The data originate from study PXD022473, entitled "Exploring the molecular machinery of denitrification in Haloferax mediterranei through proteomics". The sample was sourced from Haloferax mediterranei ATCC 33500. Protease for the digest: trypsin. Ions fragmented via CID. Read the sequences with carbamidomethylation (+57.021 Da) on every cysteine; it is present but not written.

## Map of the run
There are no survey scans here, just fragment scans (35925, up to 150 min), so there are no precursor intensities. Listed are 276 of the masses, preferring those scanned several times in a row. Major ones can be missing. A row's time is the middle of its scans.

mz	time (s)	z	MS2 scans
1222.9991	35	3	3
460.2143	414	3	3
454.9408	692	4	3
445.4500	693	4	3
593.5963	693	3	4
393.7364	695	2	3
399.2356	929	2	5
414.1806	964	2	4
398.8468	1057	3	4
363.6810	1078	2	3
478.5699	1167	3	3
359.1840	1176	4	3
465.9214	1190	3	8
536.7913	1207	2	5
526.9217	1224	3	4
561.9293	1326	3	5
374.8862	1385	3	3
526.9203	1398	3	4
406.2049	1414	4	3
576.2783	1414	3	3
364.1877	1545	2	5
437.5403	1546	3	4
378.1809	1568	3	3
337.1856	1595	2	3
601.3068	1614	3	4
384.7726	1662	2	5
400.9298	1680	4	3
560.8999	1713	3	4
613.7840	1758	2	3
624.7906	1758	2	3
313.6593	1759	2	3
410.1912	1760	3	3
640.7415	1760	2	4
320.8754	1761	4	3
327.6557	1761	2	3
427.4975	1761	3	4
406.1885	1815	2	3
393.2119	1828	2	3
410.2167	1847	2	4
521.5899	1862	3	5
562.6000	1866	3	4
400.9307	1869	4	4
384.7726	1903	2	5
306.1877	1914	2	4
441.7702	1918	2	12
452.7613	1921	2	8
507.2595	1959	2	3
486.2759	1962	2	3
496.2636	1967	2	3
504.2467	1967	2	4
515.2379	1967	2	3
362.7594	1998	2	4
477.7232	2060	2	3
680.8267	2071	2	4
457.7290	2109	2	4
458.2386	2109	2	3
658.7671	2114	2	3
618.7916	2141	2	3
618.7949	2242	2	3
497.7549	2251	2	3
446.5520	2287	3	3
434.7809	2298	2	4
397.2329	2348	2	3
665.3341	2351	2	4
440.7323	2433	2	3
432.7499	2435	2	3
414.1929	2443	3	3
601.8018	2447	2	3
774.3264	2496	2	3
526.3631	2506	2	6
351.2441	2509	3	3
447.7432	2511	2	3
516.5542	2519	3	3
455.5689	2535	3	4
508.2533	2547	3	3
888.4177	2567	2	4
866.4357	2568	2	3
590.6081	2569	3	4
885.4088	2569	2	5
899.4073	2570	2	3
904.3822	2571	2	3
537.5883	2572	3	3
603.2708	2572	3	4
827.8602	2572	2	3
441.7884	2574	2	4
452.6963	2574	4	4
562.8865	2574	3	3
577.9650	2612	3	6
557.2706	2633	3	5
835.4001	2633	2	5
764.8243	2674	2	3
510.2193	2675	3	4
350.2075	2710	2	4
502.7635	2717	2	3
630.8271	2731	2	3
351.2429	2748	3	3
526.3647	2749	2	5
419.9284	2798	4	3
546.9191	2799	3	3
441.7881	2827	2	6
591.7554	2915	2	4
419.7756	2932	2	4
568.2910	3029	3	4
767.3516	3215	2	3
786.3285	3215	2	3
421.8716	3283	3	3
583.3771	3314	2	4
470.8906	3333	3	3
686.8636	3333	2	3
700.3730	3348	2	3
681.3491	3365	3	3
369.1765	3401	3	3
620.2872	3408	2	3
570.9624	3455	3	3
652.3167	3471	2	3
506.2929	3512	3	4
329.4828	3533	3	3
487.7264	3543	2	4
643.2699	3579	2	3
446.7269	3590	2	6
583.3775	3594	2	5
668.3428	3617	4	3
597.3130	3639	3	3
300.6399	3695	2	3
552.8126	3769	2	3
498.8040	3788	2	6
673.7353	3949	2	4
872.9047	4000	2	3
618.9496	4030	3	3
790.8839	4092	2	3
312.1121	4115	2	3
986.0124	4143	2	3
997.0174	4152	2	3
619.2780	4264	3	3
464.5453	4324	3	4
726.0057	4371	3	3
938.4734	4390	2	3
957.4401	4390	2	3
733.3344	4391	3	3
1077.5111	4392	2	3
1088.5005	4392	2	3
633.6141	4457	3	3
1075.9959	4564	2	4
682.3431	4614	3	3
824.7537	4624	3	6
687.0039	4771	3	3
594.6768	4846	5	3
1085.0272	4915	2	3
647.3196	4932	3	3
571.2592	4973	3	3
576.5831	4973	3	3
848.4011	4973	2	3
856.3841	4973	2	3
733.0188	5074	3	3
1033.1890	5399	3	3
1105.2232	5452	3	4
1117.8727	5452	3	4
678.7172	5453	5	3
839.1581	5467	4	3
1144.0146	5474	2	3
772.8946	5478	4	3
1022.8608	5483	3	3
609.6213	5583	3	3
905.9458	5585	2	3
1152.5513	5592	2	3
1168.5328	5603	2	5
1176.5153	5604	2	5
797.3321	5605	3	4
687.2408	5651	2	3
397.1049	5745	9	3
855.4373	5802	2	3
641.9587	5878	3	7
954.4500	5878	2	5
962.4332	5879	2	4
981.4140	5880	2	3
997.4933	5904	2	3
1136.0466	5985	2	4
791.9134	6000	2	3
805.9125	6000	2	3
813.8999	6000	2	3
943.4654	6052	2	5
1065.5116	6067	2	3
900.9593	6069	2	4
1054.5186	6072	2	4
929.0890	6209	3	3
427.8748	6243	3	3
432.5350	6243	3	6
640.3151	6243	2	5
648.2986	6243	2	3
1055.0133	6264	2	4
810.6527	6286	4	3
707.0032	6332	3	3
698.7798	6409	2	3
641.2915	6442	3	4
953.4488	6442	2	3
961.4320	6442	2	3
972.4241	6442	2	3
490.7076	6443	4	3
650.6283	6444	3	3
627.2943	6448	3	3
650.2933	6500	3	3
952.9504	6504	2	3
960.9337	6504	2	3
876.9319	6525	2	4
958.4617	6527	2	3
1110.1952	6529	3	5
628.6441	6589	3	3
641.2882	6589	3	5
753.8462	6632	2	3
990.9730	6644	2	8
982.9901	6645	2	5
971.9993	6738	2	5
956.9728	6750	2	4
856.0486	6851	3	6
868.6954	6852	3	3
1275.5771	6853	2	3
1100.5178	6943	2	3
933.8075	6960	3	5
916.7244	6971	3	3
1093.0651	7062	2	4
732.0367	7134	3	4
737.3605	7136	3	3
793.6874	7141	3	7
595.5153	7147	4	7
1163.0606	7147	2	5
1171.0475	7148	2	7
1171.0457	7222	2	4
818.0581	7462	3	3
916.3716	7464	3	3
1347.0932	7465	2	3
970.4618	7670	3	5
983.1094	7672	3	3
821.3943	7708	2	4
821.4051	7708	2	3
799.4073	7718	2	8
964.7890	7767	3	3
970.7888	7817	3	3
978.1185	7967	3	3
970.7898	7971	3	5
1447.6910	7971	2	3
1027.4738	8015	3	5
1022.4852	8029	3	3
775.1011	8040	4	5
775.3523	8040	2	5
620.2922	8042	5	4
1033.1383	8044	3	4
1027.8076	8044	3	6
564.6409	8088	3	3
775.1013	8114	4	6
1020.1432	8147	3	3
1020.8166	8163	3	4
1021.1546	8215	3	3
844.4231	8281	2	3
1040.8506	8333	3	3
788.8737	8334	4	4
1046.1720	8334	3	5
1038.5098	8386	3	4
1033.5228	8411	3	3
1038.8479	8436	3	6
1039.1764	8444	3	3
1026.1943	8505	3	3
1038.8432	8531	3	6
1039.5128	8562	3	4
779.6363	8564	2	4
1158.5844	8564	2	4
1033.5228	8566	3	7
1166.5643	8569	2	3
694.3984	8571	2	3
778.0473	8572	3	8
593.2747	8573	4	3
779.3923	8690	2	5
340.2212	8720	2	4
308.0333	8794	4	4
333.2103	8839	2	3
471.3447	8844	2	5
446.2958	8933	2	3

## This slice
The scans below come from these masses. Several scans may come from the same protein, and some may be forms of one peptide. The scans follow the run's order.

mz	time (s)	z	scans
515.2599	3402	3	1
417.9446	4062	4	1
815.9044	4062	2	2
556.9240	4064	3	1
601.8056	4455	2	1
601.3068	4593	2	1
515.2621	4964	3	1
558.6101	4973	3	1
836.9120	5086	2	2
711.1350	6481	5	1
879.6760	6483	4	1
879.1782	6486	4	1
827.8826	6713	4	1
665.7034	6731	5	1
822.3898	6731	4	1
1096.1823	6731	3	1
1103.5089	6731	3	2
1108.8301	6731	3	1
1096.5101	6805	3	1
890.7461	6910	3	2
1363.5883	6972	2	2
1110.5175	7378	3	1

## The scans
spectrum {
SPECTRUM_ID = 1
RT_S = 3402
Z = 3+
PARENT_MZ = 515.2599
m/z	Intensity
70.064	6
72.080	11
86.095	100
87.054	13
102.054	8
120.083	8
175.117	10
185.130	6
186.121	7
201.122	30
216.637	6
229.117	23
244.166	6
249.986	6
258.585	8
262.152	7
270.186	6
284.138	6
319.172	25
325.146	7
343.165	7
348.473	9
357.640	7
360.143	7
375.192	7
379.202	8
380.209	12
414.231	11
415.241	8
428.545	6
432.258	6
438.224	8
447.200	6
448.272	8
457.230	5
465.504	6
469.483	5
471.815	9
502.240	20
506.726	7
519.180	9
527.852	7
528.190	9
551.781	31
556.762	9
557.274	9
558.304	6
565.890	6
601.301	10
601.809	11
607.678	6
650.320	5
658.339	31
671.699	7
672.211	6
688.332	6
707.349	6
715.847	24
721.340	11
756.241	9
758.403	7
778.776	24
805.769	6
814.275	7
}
Rank 1: LDNVVEDIRDEAR - 0.90
Protein: A-type ATP synthase subunit E (atpE, I3R1C8)
Assigned peaks: y1 = 175.117, y3 = 375.192, y6^2 = 380.209, y8^2 = 502.240, y9^2 = 551.781, y10^2 = 601.301, y11^2 = 658.339, y12^2 = 715.847, b2 = 229.117, b3 = 343.165, b3-H2O = 325.146, a2 = 201.122, internal-VEDI = 457.230, Imm-V = 72.080, Imm-L/I = 86.095, Imm-N = 87.054, Imm-E = 102.054

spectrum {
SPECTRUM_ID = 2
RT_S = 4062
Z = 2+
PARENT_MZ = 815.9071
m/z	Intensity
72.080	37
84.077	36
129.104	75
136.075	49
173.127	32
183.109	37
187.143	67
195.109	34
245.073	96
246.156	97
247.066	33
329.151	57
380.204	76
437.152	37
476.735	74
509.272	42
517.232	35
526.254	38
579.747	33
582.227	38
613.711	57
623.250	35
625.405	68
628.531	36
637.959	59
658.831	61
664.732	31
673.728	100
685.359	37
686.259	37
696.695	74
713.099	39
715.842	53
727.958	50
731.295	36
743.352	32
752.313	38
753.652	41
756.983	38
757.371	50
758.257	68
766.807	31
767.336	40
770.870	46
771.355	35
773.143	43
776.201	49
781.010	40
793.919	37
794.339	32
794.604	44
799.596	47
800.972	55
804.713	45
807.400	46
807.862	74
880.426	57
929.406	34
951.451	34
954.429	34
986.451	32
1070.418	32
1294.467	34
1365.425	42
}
Rank 1: SLDNVVEDIRDEAR - 0.60; other - 0.40
Protein: A-type ATP synthase subunit E (atpE, I3R1C8), if the peptide is right
Assigned peaks: y2 = 246.156, y12^2 = 715.842, b7 = 757.371, y8-NH3 = 986.451, b2-H2O = 183.109, a2 = 173.127, prec-NH3^2 = 807.400, Imm-V = 72.080

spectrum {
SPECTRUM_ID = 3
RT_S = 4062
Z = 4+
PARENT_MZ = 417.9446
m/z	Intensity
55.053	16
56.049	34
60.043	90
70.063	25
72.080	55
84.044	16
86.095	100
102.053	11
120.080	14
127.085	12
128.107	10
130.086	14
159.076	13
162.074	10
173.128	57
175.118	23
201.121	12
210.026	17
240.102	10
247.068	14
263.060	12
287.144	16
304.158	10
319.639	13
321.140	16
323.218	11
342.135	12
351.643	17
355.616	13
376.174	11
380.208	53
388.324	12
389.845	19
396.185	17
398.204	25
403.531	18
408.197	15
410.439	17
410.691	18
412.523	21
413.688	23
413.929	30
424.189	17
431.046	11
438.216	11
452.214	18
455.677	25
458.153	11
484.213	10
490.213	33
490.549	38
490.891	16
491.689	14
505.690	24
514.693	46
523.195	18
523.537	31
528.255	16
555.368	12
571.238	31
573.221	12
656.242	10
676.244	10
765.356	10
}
Rank 1: no peptide assigned

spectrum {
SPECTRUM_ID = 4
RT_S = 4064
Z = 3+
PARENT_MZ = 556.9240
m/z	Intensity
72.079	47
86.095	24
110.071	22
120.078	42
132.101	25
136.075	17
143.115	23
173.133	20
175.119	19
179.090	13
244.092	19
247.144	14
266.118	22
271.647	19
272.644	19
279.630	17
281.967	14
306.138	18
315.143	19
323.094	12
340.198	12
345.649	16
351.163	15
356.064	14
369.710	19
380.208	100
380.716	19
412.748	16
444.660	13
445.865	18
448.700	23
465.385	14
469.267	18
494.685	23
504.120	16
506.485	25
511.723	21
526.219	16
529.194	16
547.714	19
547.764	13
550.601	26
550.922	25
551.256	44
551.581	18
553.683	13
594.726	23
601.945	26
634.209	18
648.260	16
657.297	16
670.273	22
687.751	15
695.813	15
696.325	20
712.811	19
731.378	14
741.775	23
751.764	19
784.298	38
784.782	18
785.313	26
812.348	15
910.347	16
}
Rank 1: unassigned

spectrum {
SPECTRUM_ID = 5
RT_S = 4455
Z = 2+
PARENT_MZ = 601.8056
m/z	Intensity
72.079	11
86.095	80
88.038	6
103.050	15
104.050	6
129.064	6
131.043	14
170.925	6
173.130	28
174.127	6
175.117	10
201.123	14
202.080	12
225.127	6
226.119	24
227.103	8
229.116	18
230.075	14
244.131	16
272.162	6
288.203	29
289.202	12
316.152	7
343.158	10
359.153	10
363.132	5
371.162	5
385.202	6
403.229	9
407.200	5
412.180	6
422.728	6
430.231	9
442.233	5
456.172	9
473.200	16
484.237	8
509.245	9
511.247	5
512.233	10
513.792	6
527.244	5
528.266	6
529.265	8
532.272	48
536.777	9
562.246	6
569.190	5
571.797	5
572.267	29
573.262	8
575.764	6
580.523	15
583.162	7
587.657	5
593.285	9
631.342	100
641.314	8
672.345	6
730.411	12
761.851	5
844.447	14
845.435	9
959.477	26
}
Rank 1: [Carbamyl]-SLDNVVEDIR - 0.85; other - 0.15
Protein: A-type ATP synthase subunit E (atpE, I3R1C8)
Assigned peaks: y1 = 175.117, y2 = 288.203, y3 = 403.229, y4 = 532.272, y5 = 631.342, y6 = 730.411, y7 = 844.447, y7^2 = 422.728, y8 = 959.477, y9^2 = 536.777, b1 = 131.043, b2 = 244.131, b3 = 359.153, b4 = 473.200, b5 = 572.267, y9-NH3^2 = 528.266, b2-H2O = 226.119, b4-NH3 = 456.172, a1 = 103.050, prec-NH3^2 = 593.285, internal-LD-CO = 201.123, internal-DN-CO = 202.080, internal-LD = 229.116, internal-DN = 230.075, internal-LDN = 343.158, Imm-V = 72.079, Imm-L/I = 86.095, Imm-D = 88.038

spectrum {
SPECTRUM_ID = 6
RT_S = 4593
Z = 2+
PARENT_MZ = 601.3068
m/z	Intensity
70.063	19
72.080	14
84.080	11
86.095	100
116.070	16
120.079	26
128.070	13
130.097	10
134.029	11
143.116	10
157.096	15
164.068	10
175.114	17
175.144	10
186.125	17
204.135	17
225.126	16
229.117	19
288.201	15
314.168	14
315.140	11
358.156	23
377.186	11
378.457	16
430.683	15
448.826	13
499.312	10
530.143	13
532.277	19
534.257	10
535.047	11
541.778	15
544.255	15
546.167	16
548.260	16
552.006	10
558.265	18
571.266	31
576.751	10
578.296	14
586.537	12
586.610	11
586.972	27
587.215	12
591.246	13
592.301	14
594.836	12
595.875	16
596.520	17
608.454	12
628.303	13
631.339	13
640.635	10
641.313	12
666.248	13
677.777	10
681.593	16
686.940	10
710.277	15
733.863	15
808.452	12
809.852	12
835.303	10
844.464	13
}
Compared with scan 5, this peptide measures about 1.00 Da lighter. Shared peaks include that scan's y2, y4, y5 and y7. Moved by the same mass: that scan's b3 to 358.156, b5 to 571.266.
Rank 1: [Acetyl]-SLDNVVEDIR - 0.90
Protein: A-type ATP synthase subunit E (atpE, I3R1C8)
Assigned peaks: y2 = 288.201, y4 = 532.277, y5 = 631.339, y7 = 844.464, b3 = 358.156, b5 = 571.266, b2-H2O = 225.126, prec-H2O^2 = 592.301, Imm-V = 72.080, Imm-L/I = 86.095

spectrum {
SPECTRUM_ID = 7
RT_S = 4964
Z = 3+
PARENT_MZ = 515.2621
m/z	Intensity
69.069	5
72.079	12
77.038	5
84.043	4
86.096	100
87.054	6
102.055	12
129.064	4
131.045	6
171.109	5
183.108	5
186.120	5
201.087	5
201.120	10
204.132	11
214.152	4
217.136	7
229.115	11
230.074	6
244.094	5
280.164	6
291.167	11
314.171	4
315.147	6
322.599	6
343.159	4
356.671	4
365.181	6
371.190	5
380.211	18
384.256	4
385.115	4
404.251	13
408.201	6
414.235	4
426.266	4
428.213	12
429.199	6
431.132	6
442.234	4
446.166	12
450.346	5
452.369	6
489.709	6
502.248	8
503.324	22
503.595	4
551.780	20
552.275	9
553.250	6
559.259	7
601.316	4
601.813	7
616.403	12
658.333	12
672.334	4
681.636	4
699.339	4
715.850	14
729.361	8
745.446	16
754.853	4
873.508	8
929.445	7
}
Same precursor as scan 1, but 26 min later. Shared peaks include scan 1's b2, b3, y6^2, y8^2, y9^2, y11^2 and y12^2.
Rank 1: LDNVVEDIRDEAR - 0.99
Protein: A-type ATP synthase subunit E (atpE, I3R1C8)
Assigned peaks: y6^2 = 380.211, y8^2 = 502.248, y9^2 = 551.780, y10^2 = 601.316, y11^2 = 658.333, y12^2 = 715.850, b2 = 229.115, b3 = 343.159, b4 = 442.234, y5-NH3^2 = 315.147, a2 = 201.120, a4 = 414.235, internal-DNVV = 428.213, Imm-V = 72.079, Imm-L/I = 86.096, Imm-E = 102.055

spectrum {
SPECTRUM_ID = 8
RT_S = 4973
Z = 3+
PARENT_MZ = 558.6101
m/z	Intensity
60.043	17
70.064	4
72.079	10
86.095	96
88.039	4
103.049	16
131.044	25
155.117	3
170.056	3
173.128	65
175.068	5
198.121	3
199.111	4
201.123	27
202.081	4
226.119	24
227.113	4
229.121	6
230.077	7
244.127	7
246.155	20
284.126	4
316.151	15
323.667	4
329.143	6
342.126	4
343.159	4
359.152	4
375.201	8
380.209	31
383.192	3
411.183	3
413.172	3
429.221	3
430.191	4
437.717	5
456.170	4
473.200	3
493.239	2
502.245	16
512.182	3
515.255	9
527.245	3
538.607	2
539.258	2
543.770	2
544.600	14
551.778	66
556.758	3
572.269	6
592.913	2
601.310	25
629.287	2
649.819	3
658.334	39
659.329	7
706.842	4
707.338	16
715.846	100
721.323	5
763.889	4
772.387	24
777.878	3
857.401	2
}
Relative to scan 5, the neutral mass is about 471.21 Da heavier. Shared peaks include that scan's b1, b2, b3, b4 and b5. Shifted by that mass, divided by the ion's charge: scan 5's y7^2 to 658.334 (y11^2 here), y9^2 to 772.387 (y13^2 here).
Rank 1: [Carbamyl]-SLDNVVEDIRDEAR - 0.85; other - 0.15
Protein: A-type ATP synthase subunit E (atpE, I3R1C8)
Assigned peaks: y2 = 246.155, y3 = 375.201, y5^2 = 323.667, y6^2 = 380.209, y7^2 = 437.717, y8^2 = 502.245, y9^2 = 551.778, y10^2 = 601.310, y11^2 = 658.334, y12^2 = 715.846, y13^2 = 772.387, b1 = 131.044, b2 = 244.127, b3 = 359.152, b4 = 473.200, b5 = 572.269, y7-NH3 = 857.401, y8-H2O^2 = 493.239, y11-NH3^2 = 649.819, y12-H2O^2 = 706.842, y12-NH3^2 = 707.338, y13-NH3^2 = 763.889, b2-H2O = 226.119, b4-NH3 = 456.170, a1 = 103.049, internal-DN-CO = 202.081, internal-DN = 230.077, internal-DNV = 329.143, internal-LDN = 343.159, Imm-V = 72.079, Imm-L/I = 86.095, Imm-D = 88.039

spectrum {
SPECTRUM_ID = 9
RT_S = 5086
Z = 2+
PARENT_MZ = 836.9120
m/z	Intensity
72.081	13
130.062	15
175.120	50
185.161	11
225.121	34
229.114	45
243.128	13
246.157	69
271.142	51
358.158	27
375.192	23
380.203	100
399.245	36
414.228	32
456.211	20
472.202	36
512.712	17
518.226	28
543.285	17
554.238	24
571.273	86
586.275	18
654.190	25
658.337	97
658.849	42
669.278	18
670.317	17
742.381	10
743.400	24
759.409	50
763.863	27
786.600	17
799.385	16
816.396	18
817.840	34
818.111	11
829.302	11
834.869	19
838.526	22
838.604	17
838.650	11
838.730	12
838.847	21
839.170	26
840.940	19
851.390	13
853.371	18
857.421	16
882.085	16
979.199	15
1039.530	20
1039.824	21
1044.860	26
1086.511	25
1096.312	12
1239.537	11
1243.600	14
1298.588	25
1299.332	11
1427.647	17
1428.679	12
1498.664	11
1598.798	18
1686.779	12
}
Relative to scan 6, this peptide measures about 471.21 Da heavier. The peaks in common include scan 6's b3 and b5. Moved by the same mass: that scan's y2 to 759.409 (y6 here).
Rank 1: [Acetyl]-SLDNVVEDIRDEAR - 0.99
Protein: A-type ATP synthase subunit E (atpE, I3R1C8)
Assigned peaks: y1 = 175.120, y2 = 246.157, y3 = 375.192, y6 = 759.409, y11^2 = 658.337, b3 = 358.158, b4 = 472.202, b5 = 571.273, b7 = 799.385, b12 = 1427.647, y6-NH3 = 742.381, y7-NH3 = 857.421, y13-NH3^2 = 763.863, b2-H2O = 225.121, b5-NH3 = 554.238, Imm-V = 72.081

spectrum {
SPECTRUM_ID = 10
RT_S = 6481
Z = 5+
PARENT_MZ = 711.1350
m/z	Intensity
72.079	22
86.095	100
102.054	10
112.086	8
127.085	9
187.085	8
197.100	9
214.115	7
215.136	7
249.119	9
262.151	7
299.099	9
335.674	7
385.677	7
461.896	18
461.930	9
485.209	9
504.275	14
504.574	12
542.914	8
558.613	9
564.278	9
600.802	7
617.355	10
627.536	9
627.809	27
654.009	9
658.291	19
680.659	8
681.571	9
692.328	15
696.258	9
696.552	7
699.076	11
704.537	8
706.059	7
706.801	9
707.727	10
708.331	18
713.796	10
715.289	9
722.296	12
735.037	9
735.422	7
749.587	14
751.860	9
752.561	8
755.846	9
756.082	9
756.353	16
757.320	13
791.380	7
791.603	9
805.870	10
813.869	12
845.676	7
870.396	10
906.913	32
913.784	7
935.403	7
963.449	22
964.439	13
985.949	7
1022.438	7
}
Rank 1: ARAEEIRQDGQEQADDIIAAAESDAENILESR + a calcium ion in place of two protons (+37.947 Da) (site open) - 0.40; other - 0.60
Protein: A-type ATP synthase subunit E (atpE, I3R1C8), if the peptide is right
Assigned peaks: y2 = 262.151, y4 = 504.275, y5 = 617.355, y8^2 = 485.209, y14^2 = 757.320, y15^2 = 813.869, y16^2 = 870.396, b6^2 = 335.674, b11^2 = 627.809, b12^2 = 692.328, b12^3 = 461.896, b13^2 = 756.353, b13^3 = 504.574, b16^2 = 906.913, b17^2 = 963.449, prec-NH3^5 = 707.727, internal-AAA = 214.115, Imm-L/I = 86.095, Imm-E = 102.054, Imm-R-NH3 = 112.086

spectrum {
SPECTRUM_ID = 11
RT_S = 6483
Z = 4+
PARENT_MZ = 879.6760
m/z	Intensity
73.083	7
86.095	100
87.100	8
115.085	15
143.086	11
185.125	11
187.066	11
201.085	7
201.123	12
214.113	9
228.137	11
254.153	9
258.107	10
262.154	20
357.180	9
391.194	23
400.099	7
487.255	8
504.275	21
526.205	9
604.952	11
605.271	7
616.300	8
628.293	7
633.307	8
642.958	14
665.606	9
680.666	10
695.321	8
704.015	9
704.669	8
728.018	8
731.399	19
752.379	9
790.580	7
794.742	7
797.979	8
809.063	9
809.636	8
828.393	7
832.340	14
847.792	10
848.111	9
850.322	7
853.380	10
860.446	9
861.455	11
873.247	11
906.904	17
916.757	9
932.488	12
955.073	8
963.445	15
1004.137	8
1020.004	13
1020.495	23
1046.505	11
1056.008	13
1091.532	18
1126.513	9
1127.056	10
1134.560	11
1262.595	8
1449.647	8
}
Rank 1: ARAEEIRQDGQEQADDIIAAAESDAENILESR at M+2 - 0.70; ARAEEIRQDGQ[Deamidated]EQADDIIAAAESDAENILESR at M+1 - 0.05; ARAEEIRQ[Deamidated]DGQEQADDIIAAAESDAENILESR at M+1 - 0.05; other - 0.20
Either deamidation, or the instrument picked a heavier isotope.
Protein: A-type ATP synthase subunit E (atpE, I3R1C8)
Assigned peaks, taking the likeliest candidate: y2 = 262.154, y3 = 391.194, y4 = 504.275, y6 = 731.399, y7 = 860.446, y9 = 1046.505, y11 = 1262.595, b9^3 = 357.180, b16^2 = 906.904, b16^3 = 604.952, b17^2 = 963.445, b18^2 = 1020.004, b19^3 = 704.015, b28^3 = 1004.137, y4-NH3 = 487.255, Imm-L/I = 86.095, Imm-L/I isotope = 87.100, y7 isotope = 861.455

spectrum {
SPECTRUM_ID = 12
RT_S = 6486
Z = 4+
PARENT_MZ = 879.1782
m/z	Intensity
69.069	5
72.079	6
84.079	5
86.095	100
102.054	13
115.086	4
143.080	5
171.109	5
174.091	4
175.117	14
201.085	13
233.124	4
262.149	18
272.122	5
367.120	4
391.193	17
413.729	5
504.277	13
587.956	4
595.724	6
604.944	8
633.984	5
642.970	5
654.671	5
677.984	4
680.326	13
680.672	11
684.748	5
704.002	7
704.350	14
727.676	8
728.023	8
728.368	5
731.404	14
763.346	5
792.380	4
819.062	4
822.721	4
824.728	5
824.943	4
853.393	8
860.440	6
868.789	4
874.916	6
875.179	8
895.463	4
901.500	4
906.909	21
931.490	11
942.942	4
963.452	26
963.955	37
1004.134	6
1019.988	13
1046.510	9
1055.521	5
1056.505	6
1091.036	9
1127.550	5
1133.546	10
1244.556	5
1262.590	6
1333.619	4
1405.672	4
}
Rank 1: ARAEEIRQDGQEQADDIIAAAESDAENILESR - 0.99
Protein: A-type ATP synthase subunit E (atpE, I3R1C8)
Assigned peaks: y1 = 175.117, y2 = 262.149, y3 = 391.193, y4 = 504.277, y6 = 731.404, y7 = 860.440, y8 = 931.490, y9 = 1046.510, y10 = 1133.546, y11 = 1262.590, y12 = 1333.619, b7^2 = 413.729, b16^2 = 906.909, b16^3 = 604.944, b17^2 = 963.452, b18^2 = 1019.988, b18^3 = 680.326, b19^2 = 1055.521, b19^3 = 704.002, b20^2 = 1091.036, b20^3 = 727.676, b28^3 = 1004.134, y11-H2O = 1244.556, prec-NH3^4 = 874.916, internal-AA-CO = 115.086, internal-AA = 143.080, internal-AE = 201.085, internal-AAE = 272.122, Imm-L/I = 86.095, Imm-E = 102.054, b17^2 isotope = 963.955

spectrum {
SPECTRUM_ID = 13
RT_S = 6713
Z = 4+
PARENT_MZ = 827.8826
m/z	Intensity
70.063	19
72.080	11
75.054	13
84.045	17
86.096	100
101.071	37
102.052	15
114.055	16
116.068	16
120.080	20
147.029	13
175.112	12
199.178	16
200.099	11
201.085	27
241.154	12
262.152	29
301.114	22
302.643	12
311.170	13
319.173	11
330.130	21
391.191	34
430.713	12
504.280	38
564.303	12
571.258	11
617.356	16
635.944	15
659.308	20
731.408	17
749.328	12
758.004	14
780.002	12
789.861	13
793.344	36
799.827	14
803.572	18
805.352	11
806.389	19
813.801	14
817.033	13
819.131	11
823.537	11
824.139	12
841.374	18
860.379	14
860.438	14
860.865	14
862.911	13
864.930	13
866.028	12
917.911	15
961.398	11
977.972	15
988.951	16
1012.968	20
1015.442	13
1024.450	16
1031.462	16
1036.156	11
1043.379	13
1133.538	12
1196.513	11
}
Rank 1: AEEIRQDGQEQADDIIAAAESDAENILESR plus a sodium ion in place of a proton (+21.982 Da), site not determined - 0.40; other - 0.60
Protein: A-type ATP synthase subunit E (atpE, I3R1C8), if the peptide is right
Assigned peaks: y2 = 262.152, y3 = 391.191, y4 = 504.280, y5 = 617.356, y6 = 731.408, y7 = 860.438, y10 = 1133.538, y14^2 = 749.328, b2 = 201.085, b3 = 330.130, b14^2 = 793.344, b19^2 = 1012.968, b15-NH3^2 = 841.374, internal-QDG = 301.114, Imm-E-H2O = 84.045, Imm-L/I = 86.096, Imm-Q = 101.071

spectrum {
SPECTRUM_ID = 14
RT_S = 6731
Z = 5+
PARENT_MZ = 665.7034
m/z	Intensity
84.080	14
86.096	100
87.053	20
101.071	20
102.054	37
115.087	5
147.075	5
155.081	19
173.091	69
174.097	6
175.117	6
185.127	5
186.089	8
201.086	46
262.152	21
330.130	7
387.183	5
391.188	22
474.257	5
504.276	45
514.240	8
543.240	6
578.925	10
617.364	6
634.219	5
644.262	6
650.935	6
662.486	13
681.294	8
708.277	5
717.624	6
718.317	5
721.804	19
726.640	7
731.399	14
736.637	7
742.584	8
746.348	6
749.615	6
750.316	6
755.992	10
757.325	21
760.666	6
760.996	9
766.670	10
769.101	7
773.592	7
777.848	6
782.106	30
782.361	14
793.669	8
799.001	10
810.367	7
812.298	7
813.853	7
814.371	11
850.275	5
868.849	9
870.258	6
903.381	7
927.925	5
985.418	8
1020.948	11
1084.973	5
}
Relative to scan 12, this peptide measures about 189.20 Da lighter. Recurring here: that scan's y1, y2, y3, y4 and y6. Moved by the same mass, divided by the ion's charge: that scan's b16^2 to 812.298 (b14^2 here), b17^2 to 868.849 (b15^2 here).
Rank 1: AEEIRQDGQEQADDIIAAAESDAENILESR and a calcium ion in place of two protons (+37.947 Da), position not fixed by the fragments - 0.90
Protein: A-type ATP synthase subunit E (atpE, I3R1C8)
Assigned peaks: y1 = 175.117, y2 = 262.152, y3 = 391.188, y4 = 504.276, y5 = 617.364, y6 = 731.399, y17^2 = 927.925, y18^2 = 985.418, y19^2 = 1020.948, y20^2 = 1084.973, b2 = 201.086, b3 = 330.130, b9^2 = 514.240, b14^2 = 812.298, b15^2 = 868.849, a2 = 173.091, internal-IA = 185.127, Imm-L/I = 86.096, Imm-N = 87.053, Imm-Q = 101.071, Imm-E = 102.054

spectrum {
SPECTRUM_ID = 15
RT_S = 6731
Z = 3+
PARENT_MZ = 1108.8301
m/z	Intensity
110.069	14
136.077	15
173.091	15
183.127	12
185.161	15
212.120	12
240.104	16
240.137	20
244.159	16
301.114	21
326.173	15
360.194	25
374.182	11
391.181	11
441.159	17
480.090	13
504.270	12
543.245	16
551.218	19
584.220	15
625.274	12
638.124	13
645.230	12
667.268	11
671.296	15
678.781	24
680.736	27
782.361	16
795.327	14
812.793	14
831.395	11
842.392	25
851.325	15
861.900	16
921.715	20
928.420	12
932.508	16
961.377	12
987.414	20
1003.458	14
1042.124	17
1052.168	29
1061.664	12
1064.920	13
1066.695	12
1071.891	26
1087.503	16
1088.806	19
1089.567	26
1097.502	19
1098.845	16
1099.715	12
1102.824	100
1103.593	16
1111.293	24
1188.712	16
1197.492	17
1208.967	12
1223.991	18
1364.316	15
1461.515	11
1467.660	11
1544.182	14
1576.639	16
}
Rank 1: AEEIRQDGQEQADDIIAAAESDAENILESR, carrying a calcium ion in place of two protons (+37.947 Da) at an undetermined site - 0.35; other - 0.65
Protein: A-type ATP synthase subunit E (atpE, I3R1C8), if the peptide is right
Assigned peaks: y4 = 504.270, b7 = 842.392, b22^2 = 1197.492, b27^2 = 1467.660, y16-NH3^2 = 861.900, a2 = 173.091, prec-H2O^3 = 1102.824

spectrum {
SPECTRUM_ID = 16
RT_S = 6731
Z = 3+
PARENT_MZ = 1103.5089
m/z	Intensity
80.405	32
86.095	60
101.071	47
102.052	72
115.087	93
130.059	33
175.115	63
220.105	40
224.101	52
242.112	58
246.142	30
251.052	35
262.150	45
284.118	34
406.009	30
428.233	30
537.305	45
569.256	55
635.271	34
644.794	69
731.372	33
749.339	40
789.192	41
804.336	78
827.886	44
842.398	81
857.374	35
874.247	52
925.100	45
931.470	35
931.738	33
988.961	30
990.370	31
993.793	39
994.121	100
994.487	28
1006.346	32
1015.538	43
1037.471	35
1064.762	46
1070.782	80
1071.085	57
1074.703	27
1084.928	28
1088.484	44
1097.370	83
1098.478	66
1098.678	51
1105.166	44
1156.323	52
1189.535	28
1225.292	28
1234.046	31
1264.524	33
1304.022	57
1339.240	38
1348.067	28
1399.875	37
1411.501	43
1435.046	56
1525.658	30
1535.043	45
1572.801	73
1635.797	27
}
Rank 1: none found

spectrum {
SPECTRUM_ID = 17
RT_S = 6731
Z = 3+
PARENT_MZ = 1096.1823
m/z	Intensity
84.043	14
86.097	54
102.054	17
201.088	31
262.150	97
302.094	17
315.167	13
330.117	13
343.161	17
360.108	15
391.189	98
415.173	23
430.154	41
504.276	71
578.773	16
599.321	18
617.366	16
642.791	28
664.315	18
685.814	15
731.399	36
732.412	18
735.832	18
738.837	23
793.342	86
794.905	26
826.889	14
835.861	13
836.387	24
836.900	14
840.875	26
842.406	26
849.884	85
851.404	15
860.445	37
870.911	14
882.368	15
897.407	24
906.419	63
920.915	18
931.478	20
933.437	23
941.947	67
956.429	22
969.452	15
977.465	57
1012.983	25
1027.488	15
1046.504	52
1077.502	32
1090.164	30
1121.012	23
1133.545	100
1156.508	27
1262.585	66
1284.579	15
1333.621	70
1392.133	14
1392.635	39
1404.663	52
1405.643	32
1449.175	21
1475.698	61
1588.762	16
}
Relative to scan 14, the neutral mass is about 37.96 Da lighter. Shared peaks include that scan's b2, y2, y3, y4, y5 and y6. Moved by the same mass, divided by the ion's charge: scan 14's b15^2 to 849.884.
Rank 1: AEEIRQDGQEQADDIIAAAESDAENILESR - 0.99
Protein: A-type ATP synthase subunit E (atpE, I3R1C8)
Assigned peaks: y2 = 262.150, y3 = 391.189, y4 = 504.276, y5 = 617.366, y6 = 731.399, y7 = 860.445, y8 = 931.478, y9 = 1046.504, y10 = 1133.545, y11 = 1262.585, y12 = 1333.621, y13 = 1404.663, y14 = 1475.698, y15 = 1588.762, y15^2 = 794.905, b2 = 201.088, b5 = 599.321, b7 = 842.406, b9 = 1027.488, b10 = 1156.508, b10^2 = 578.773, b11 = 1284.579, b11^2 = 642.791, b13^2 = 735.832, b14^2 = 793.342, b15^2 = 849.884, b16^2 = 906.419, b17^2 = 941.947, b18^2 = 977.465, b19^2 = 1012.983, b20^2 = 1077.502, b21^2 = 1121.012, b26^2 = 1392.133, b15-H2O^2 = 840.875, b16-H2O^2 = 897.407, b17-NH3^2 = 933.437, prec-H2O^3 = 1090.164, internal-AAAE = 343.161, internal-DGQE = 430.154, Imm-L/I = 86.097, Imm-E = 102.054, b26^2 isotope = 1392.635

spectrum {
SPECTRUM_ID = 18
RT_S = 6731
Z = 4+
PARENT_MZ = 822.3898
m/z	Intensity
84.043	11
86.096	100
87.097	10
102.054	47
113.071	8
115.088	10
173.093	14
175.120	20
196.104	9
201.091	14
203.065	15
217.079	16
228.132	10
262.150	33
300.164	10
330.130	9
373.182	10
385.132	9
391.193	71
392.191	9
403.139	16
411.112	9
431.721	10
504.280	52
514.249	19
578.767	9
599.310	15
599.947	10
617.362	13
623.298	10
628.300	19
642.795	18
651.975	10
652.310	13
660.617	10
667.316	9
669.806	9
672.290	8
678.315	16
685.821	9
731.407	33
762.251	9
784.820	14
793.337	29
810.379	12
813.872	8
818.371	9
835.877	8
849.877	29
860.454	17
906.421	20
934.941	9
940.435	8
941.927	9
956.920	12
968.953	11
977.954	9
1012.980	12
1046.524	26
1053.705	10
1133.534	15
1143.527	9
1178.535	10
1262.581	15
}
The same neutral mass as scan 17, in a different charge state and at about the same time. Shared peaks include scan 17's y3, y4, y5, y6, y7, y9, y10 and y11.
Rank 1: AEEIRQDGQEQADDIIAAAESDAENILESR - 0.99
Protein: A-type ATP synthase subunit E (atpE, I3R1C8)
Assigned peaks: y1 = 175.120, y2 = 262.150, y3 = 391.193, y3^2 = 196.104, y4 = 504.280, y5 = 617.362, y6 = 731.407, y7 = 860.454, y9 = 1046.524, y10 = 1133.534, y11 = 1262.581, y12^2 = 667.316, b2 = 201.091, b3 = 330.130, b5 = 599.310, b5^2 = 300.164, b9^2 = 514.249, b10^2 = 578.767, b11^2 = 642.795, b12^2 = 678.315, b14^2 = 793.337, b15^2 = 849.877, b16^2 = 906.421, b17^2 = 941.927, b19^2 = 1012.980, b22^2 = 1178.535, y3-H2O = 373.182, b12-NH3^2 = 669.806, b14-NH3^2 = 784.820, b18-NH3^2 = 968.953, a2 = 173.093, internal-SD = 203.065, internal-NI = 228.132, Imm-L/I = 86.096, Imm-E = 102.054

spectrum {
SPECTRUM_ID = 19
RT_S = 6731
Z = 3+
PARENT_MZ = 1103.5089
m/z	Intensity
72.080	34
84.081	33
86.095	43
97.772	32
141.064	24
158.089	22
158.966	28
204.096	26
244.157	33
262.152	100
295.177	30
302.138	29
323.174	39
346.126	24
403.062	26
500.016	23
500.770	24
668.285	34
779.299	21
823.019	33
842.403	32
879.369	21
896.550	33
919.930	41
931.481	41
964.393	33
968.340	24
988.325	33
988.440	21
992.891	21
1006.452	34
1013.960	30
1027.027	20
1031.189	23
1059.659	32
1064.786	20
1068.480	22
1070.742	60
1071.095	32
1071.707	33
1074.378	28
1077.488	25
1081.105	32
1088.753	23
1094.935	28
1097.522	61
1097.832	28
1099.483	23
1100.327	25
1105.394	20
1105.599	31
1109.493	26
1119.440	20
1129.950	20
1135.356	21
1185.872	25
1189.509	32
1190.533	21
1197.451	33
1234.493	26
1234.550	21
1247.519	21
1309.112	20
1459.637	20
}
Rank 1: AEEIRQDGQEQADDIIAAAESDAENILESR and a sodium ion in place of a proton (+21.982 Da), position not fixed by the fragments - 0.40; other - 0.60
Protein: A-type ATP synthase subunit E (atpE, I3R1C8), if the peptide is right
Assigned peaks: y2 = 262.152, y8 = 931.481, y9 = 1068.480, y17^2 = 919.930, b20^2 = 1077.488, b22^2 = 1189.509, b27^2 = 1459.637, y1-NH3 = 158.089, prec-NH3^3 = 1097.832, Imm-L/I = 86.095

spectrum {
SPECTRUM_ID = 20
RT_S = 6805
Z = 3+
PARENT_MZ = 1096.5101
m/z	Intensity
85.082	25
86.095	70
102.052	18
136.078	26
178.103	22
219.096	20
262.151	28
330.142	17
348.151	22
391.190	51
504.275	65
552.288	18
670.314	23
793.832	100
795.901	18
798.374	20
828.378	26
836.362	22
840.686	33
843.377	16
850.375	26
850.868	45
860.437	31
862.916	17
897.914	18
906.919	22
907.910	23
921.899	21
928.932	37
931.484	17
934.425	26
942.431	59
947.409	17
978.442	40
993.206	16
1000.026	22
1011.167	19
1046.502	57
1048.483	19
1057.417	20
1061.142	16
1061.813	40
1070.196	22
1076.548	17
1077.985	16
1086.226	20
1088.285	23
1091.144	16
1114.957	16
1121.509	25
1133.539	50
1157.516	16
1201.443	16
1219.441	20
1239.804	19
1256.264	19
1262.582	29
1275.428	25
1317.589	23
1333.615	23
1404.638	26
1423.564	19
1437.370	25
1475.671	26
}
Compared with scan 18, the neutral mass is about 0.98 Da heavier. Recurring here: that scan's y2, y3, y4, y7, y9, y10 and y11. Moved by the same mass, divided by the ion's charge: scan 18's b14^2 to 793.832, b15^2 to 850.375, b16^2 to 906.919, b17^2 to 942.431.
Rank 1: AEEIRQ[Deamidated]DGQEQADDIIAAAESDAENILESR - 0.80; AEEIRQDGQ[Deamidated]EQADDIIAAAESDAENILESR - 0.05
The doubt is over which residue is modified.
Protein: A-type ATP synthase subunit E (atpE, I3R1C8)
Assigned peaks, taking the likeliest candidate: y2 = 262.151, y3 = 391.190, y4 = 504.275, y7 = 860.437, y8 = 931.484, y9 = 1046.502, y10 = 1133.539, y11 = 1262.582, y12 = 1333.615, y13 = 1404.638, y14 = 1475.671, b7 = 843.377, b10 = 1157.516, b14^2 = 793.832, b15^2 = 850.375, b16^2 = 906.919, b17^2 = 942.431, b20^2 = 1077.985, b21^2 = 1121.509, b16-H2O^2 = 897.914, Imm-L/I = 86.095

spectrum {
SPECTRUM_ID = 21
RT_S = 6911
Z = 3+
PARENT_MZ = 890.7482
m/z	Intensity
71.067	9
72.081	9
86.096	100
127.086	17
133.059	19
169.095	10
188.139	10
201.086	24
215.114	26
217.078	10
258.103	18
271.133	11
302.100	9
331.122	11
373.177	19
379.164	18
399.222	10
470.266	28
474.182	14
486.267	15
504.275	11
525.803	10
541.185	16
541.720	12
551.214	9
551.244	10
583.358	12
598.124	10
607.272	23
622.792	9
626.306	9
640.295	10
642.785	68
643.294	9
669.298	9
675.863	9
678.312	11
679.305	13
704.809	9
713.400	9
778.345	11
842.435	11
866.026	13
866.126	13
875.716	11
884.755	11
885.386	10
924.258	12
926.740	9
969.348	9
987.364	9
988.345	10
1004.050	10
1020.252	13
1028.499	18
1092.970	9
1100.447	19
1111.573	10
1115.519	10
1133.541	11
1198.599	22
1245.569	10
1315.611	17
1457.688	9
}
Rank 1: unidentified

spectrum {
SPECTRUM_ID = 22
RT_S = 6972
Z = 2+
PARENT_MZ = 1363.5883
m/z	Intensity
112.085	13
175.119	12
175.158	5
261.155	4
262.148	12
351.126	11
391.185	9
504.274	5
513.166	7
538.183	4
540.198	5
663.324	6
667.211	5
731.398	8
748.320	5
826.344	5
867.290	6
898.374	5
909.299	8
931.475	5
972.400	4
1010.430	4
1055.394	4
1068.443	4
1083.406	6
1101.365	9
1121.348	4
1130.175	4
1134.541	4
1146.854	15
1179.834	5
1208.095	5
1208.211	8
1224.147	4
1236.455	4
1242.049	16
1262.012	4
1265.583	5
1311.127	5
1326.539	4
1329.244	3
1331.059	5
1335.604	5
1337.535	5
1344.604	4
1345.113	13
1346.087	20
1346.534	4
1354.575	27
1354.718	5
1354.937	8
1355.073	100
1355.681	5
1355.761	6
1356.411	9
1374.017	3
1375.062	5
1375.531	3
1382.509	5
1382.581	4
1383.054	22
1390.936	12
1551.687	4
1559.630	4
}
Rank 1: QDGQEQADDIIAAAESDAENILESR + a calcium ion in place of two protons (+37.947 Da) (site open) - 0.40; other - 0.60
Protein: A-type ATP synthase subunit E (atpE, I3R1C8), if the peptide is right
Assigned peaks: y1 = 175.119, y2 = 262.148, y3 = 391.185, y4 = 504.274, y6 = 731.398, y8 = 931.475, y23^2 = 1242.049, y14-H2O^2 = 748.320, b5-H2O = 540.198, b10-NH3 = 1083.406, prec-H2O^2 = 1354.575, prec-NH3^2 = 1355.073, Imm-R-NH3 = 112.085

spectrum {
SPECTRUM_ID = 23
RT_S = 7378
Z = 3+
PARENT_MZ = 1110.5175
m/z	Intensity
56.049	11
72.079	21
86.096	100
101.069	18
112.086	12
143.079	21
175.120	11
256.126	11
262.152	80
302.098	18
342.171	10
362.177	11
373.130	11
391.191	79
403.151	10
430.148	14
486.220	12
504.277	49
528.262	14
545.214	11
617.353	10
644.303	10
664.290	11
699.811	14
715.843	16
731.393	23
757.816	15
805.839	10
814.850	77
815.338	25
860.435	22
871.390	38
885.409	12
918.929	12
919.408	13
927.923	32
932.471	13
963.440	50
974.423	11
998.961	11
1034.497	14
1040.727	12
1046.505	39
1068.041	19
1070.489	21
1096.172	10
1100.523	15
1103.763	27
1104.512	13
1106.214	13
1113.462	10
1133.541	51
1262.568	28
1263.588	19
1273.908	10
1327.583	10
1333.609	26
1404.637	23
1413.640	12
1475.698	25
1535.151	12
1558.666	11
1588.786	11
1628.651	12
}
Against scan 18, the neutral mass is about 43.00 Da heavier. Recurring here: scan 18's y3, y4, y5, y6, y7, y9, y10 and y11. Shifted by that mass, divided by the ion's charge: that scan's b3 to 373.130, b11^2 to 664.290, b12^2 to 699.811, b14^2 to 814.850, b15^2 to 871.390.
Rank 1: [Carbamyl]-AEEIRQDGQEQADDIIAAAESDAENILESR - 0.80; other - 0.20
Protein: A-type ATP synthase subunit E (atpE, I3R1C8), if the peptide is right
Assigned peaks: y1 = 175.120, y2 = 262.152, y3 = 391.191, y4 = 504.277, y5 = 617.353, y6 = 731.393, y7 = 860.435, y9 = 1046.505, y10 = 1133.541, y11 = 1262.568, y12 = 1333.609, y13 = 1404.637, y14 = 1475.698, y15 = 1588.786, b3 = 373.130, b4 = 486.220, b7 = 885.409, b9 = 1070.489, b11 = 1327.583, b11^2 = 664.290, b12^2 = 699.811, b14 = 1628.651, b14^2 = 814.850, b15^2 = 871.390, b16^2 = 927.923, b17^2 = 963.440, b18^2 = 998.961, b19^2 = 1034.497, b26^2 = 1413.640, b14-H2O^2 = 805.839, b16-H2O^2 = 918.929, b16-NH3^2 = 919.408, prec-H2O^3 = 1104.512, internal-ADD = 302.098, Imm-L/I = 86.096, Imm-R-NH3 = 112.086

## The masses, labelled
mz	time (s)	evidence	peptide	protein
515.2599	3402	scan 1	LDNVVEDIRDEAR	atpE
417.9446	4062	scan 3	no label	-
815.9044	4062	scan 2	SLDNVVEDIRDEAR (uncertain)	atpE, if the peptide is right
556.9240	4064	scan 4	no label	-
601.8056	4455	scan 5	[Carbamyl]-SLDNVVEDIR	atpE
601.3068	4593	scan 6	[Acetyl]-SLDNVVEDIR	atpE
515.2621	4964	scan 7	LDNVVEDIRDEAR	atpE
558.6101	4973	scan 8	[Carbamyl]-SLDNVVEDIRDEAR	atpE
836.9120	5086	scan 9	[Acetyl]-SLDNVVEDIRDEAR	atpE
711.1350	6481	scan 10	ARAEEIRQDGQEQADDIIAAAESDAENILESR with a calcium ion in place of two protons (+37.947 Da); the site is not settled (only a guess)	atpE, if the peptide is right
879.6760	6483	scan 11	ARAEEIRQDGQEQADDIIAAAESDAENILESR at M+2 (uncertain)	atpE
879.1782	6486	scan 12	ARAEEIRQDGQEQADDIIAAAESDAENILESR	atpE
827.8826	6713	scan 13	AEEIRQDGQEQADDIIAAAESDAENILESR with a sodium ion in place of a proton (+21.982 Da) (unlocalised) (only a guess)	atpE, if the peptide is right
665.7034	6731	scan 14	AEEIRQDGQEQADDIIAAAESDAENILESR with a calcium ion in place of two protons (+37.947 Da); the site is not settled	atpE
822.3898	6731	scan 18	AEEIRQDGQEQADDIIAAAESDAENILESR	atpE
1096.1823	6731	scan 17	AEEIRQDGQEQADDIIAAAESDAENILESR	atpE
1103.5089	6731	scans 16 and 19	AEEIRQDGQEQADDIIAAAESDAENILESR with a sodium ion in place of a proton (+21.982 Da); the site is not settled (only a guess)	atpE, if the peptide is right
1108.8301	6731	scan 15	AEEIRQDGQEQADDIIAAAESDAENILESR with a calcium ion in place of two protons (+37.947 Da); the site is not settled (only a guess)	atpE, if the peptide is right
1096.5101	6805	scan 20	AEEIRQ[Deamidated]DGQEQADDIIAAAESDAENILESR (site uncertain)	atpE
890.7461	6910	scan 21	no label	-
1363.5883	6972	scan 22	QDGQEQADDIIAAAESDAENILESR and a calcium ion in place of two protons (+37.947 Da), position not fixed by the fragments (only a guess)	atpE, if the peptide is right
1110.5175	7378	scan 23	[Carbamyl]-AEEIRQDGQEQADDIIAAAESDAENILESR (uncertain)	atpE, if the peptide is right

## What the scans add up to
- Scans 1, 5, 6, 7, 8, 9, 11, 12, 14, 17, 18 and 20: 5 peptides of A-type ATP synthase subunit E (atpE, I3R1C8). These scans cover residues 2-47 of its 194 residues. Scans 2, 10, 13, 15, 19, 22 and 23 may belong here too.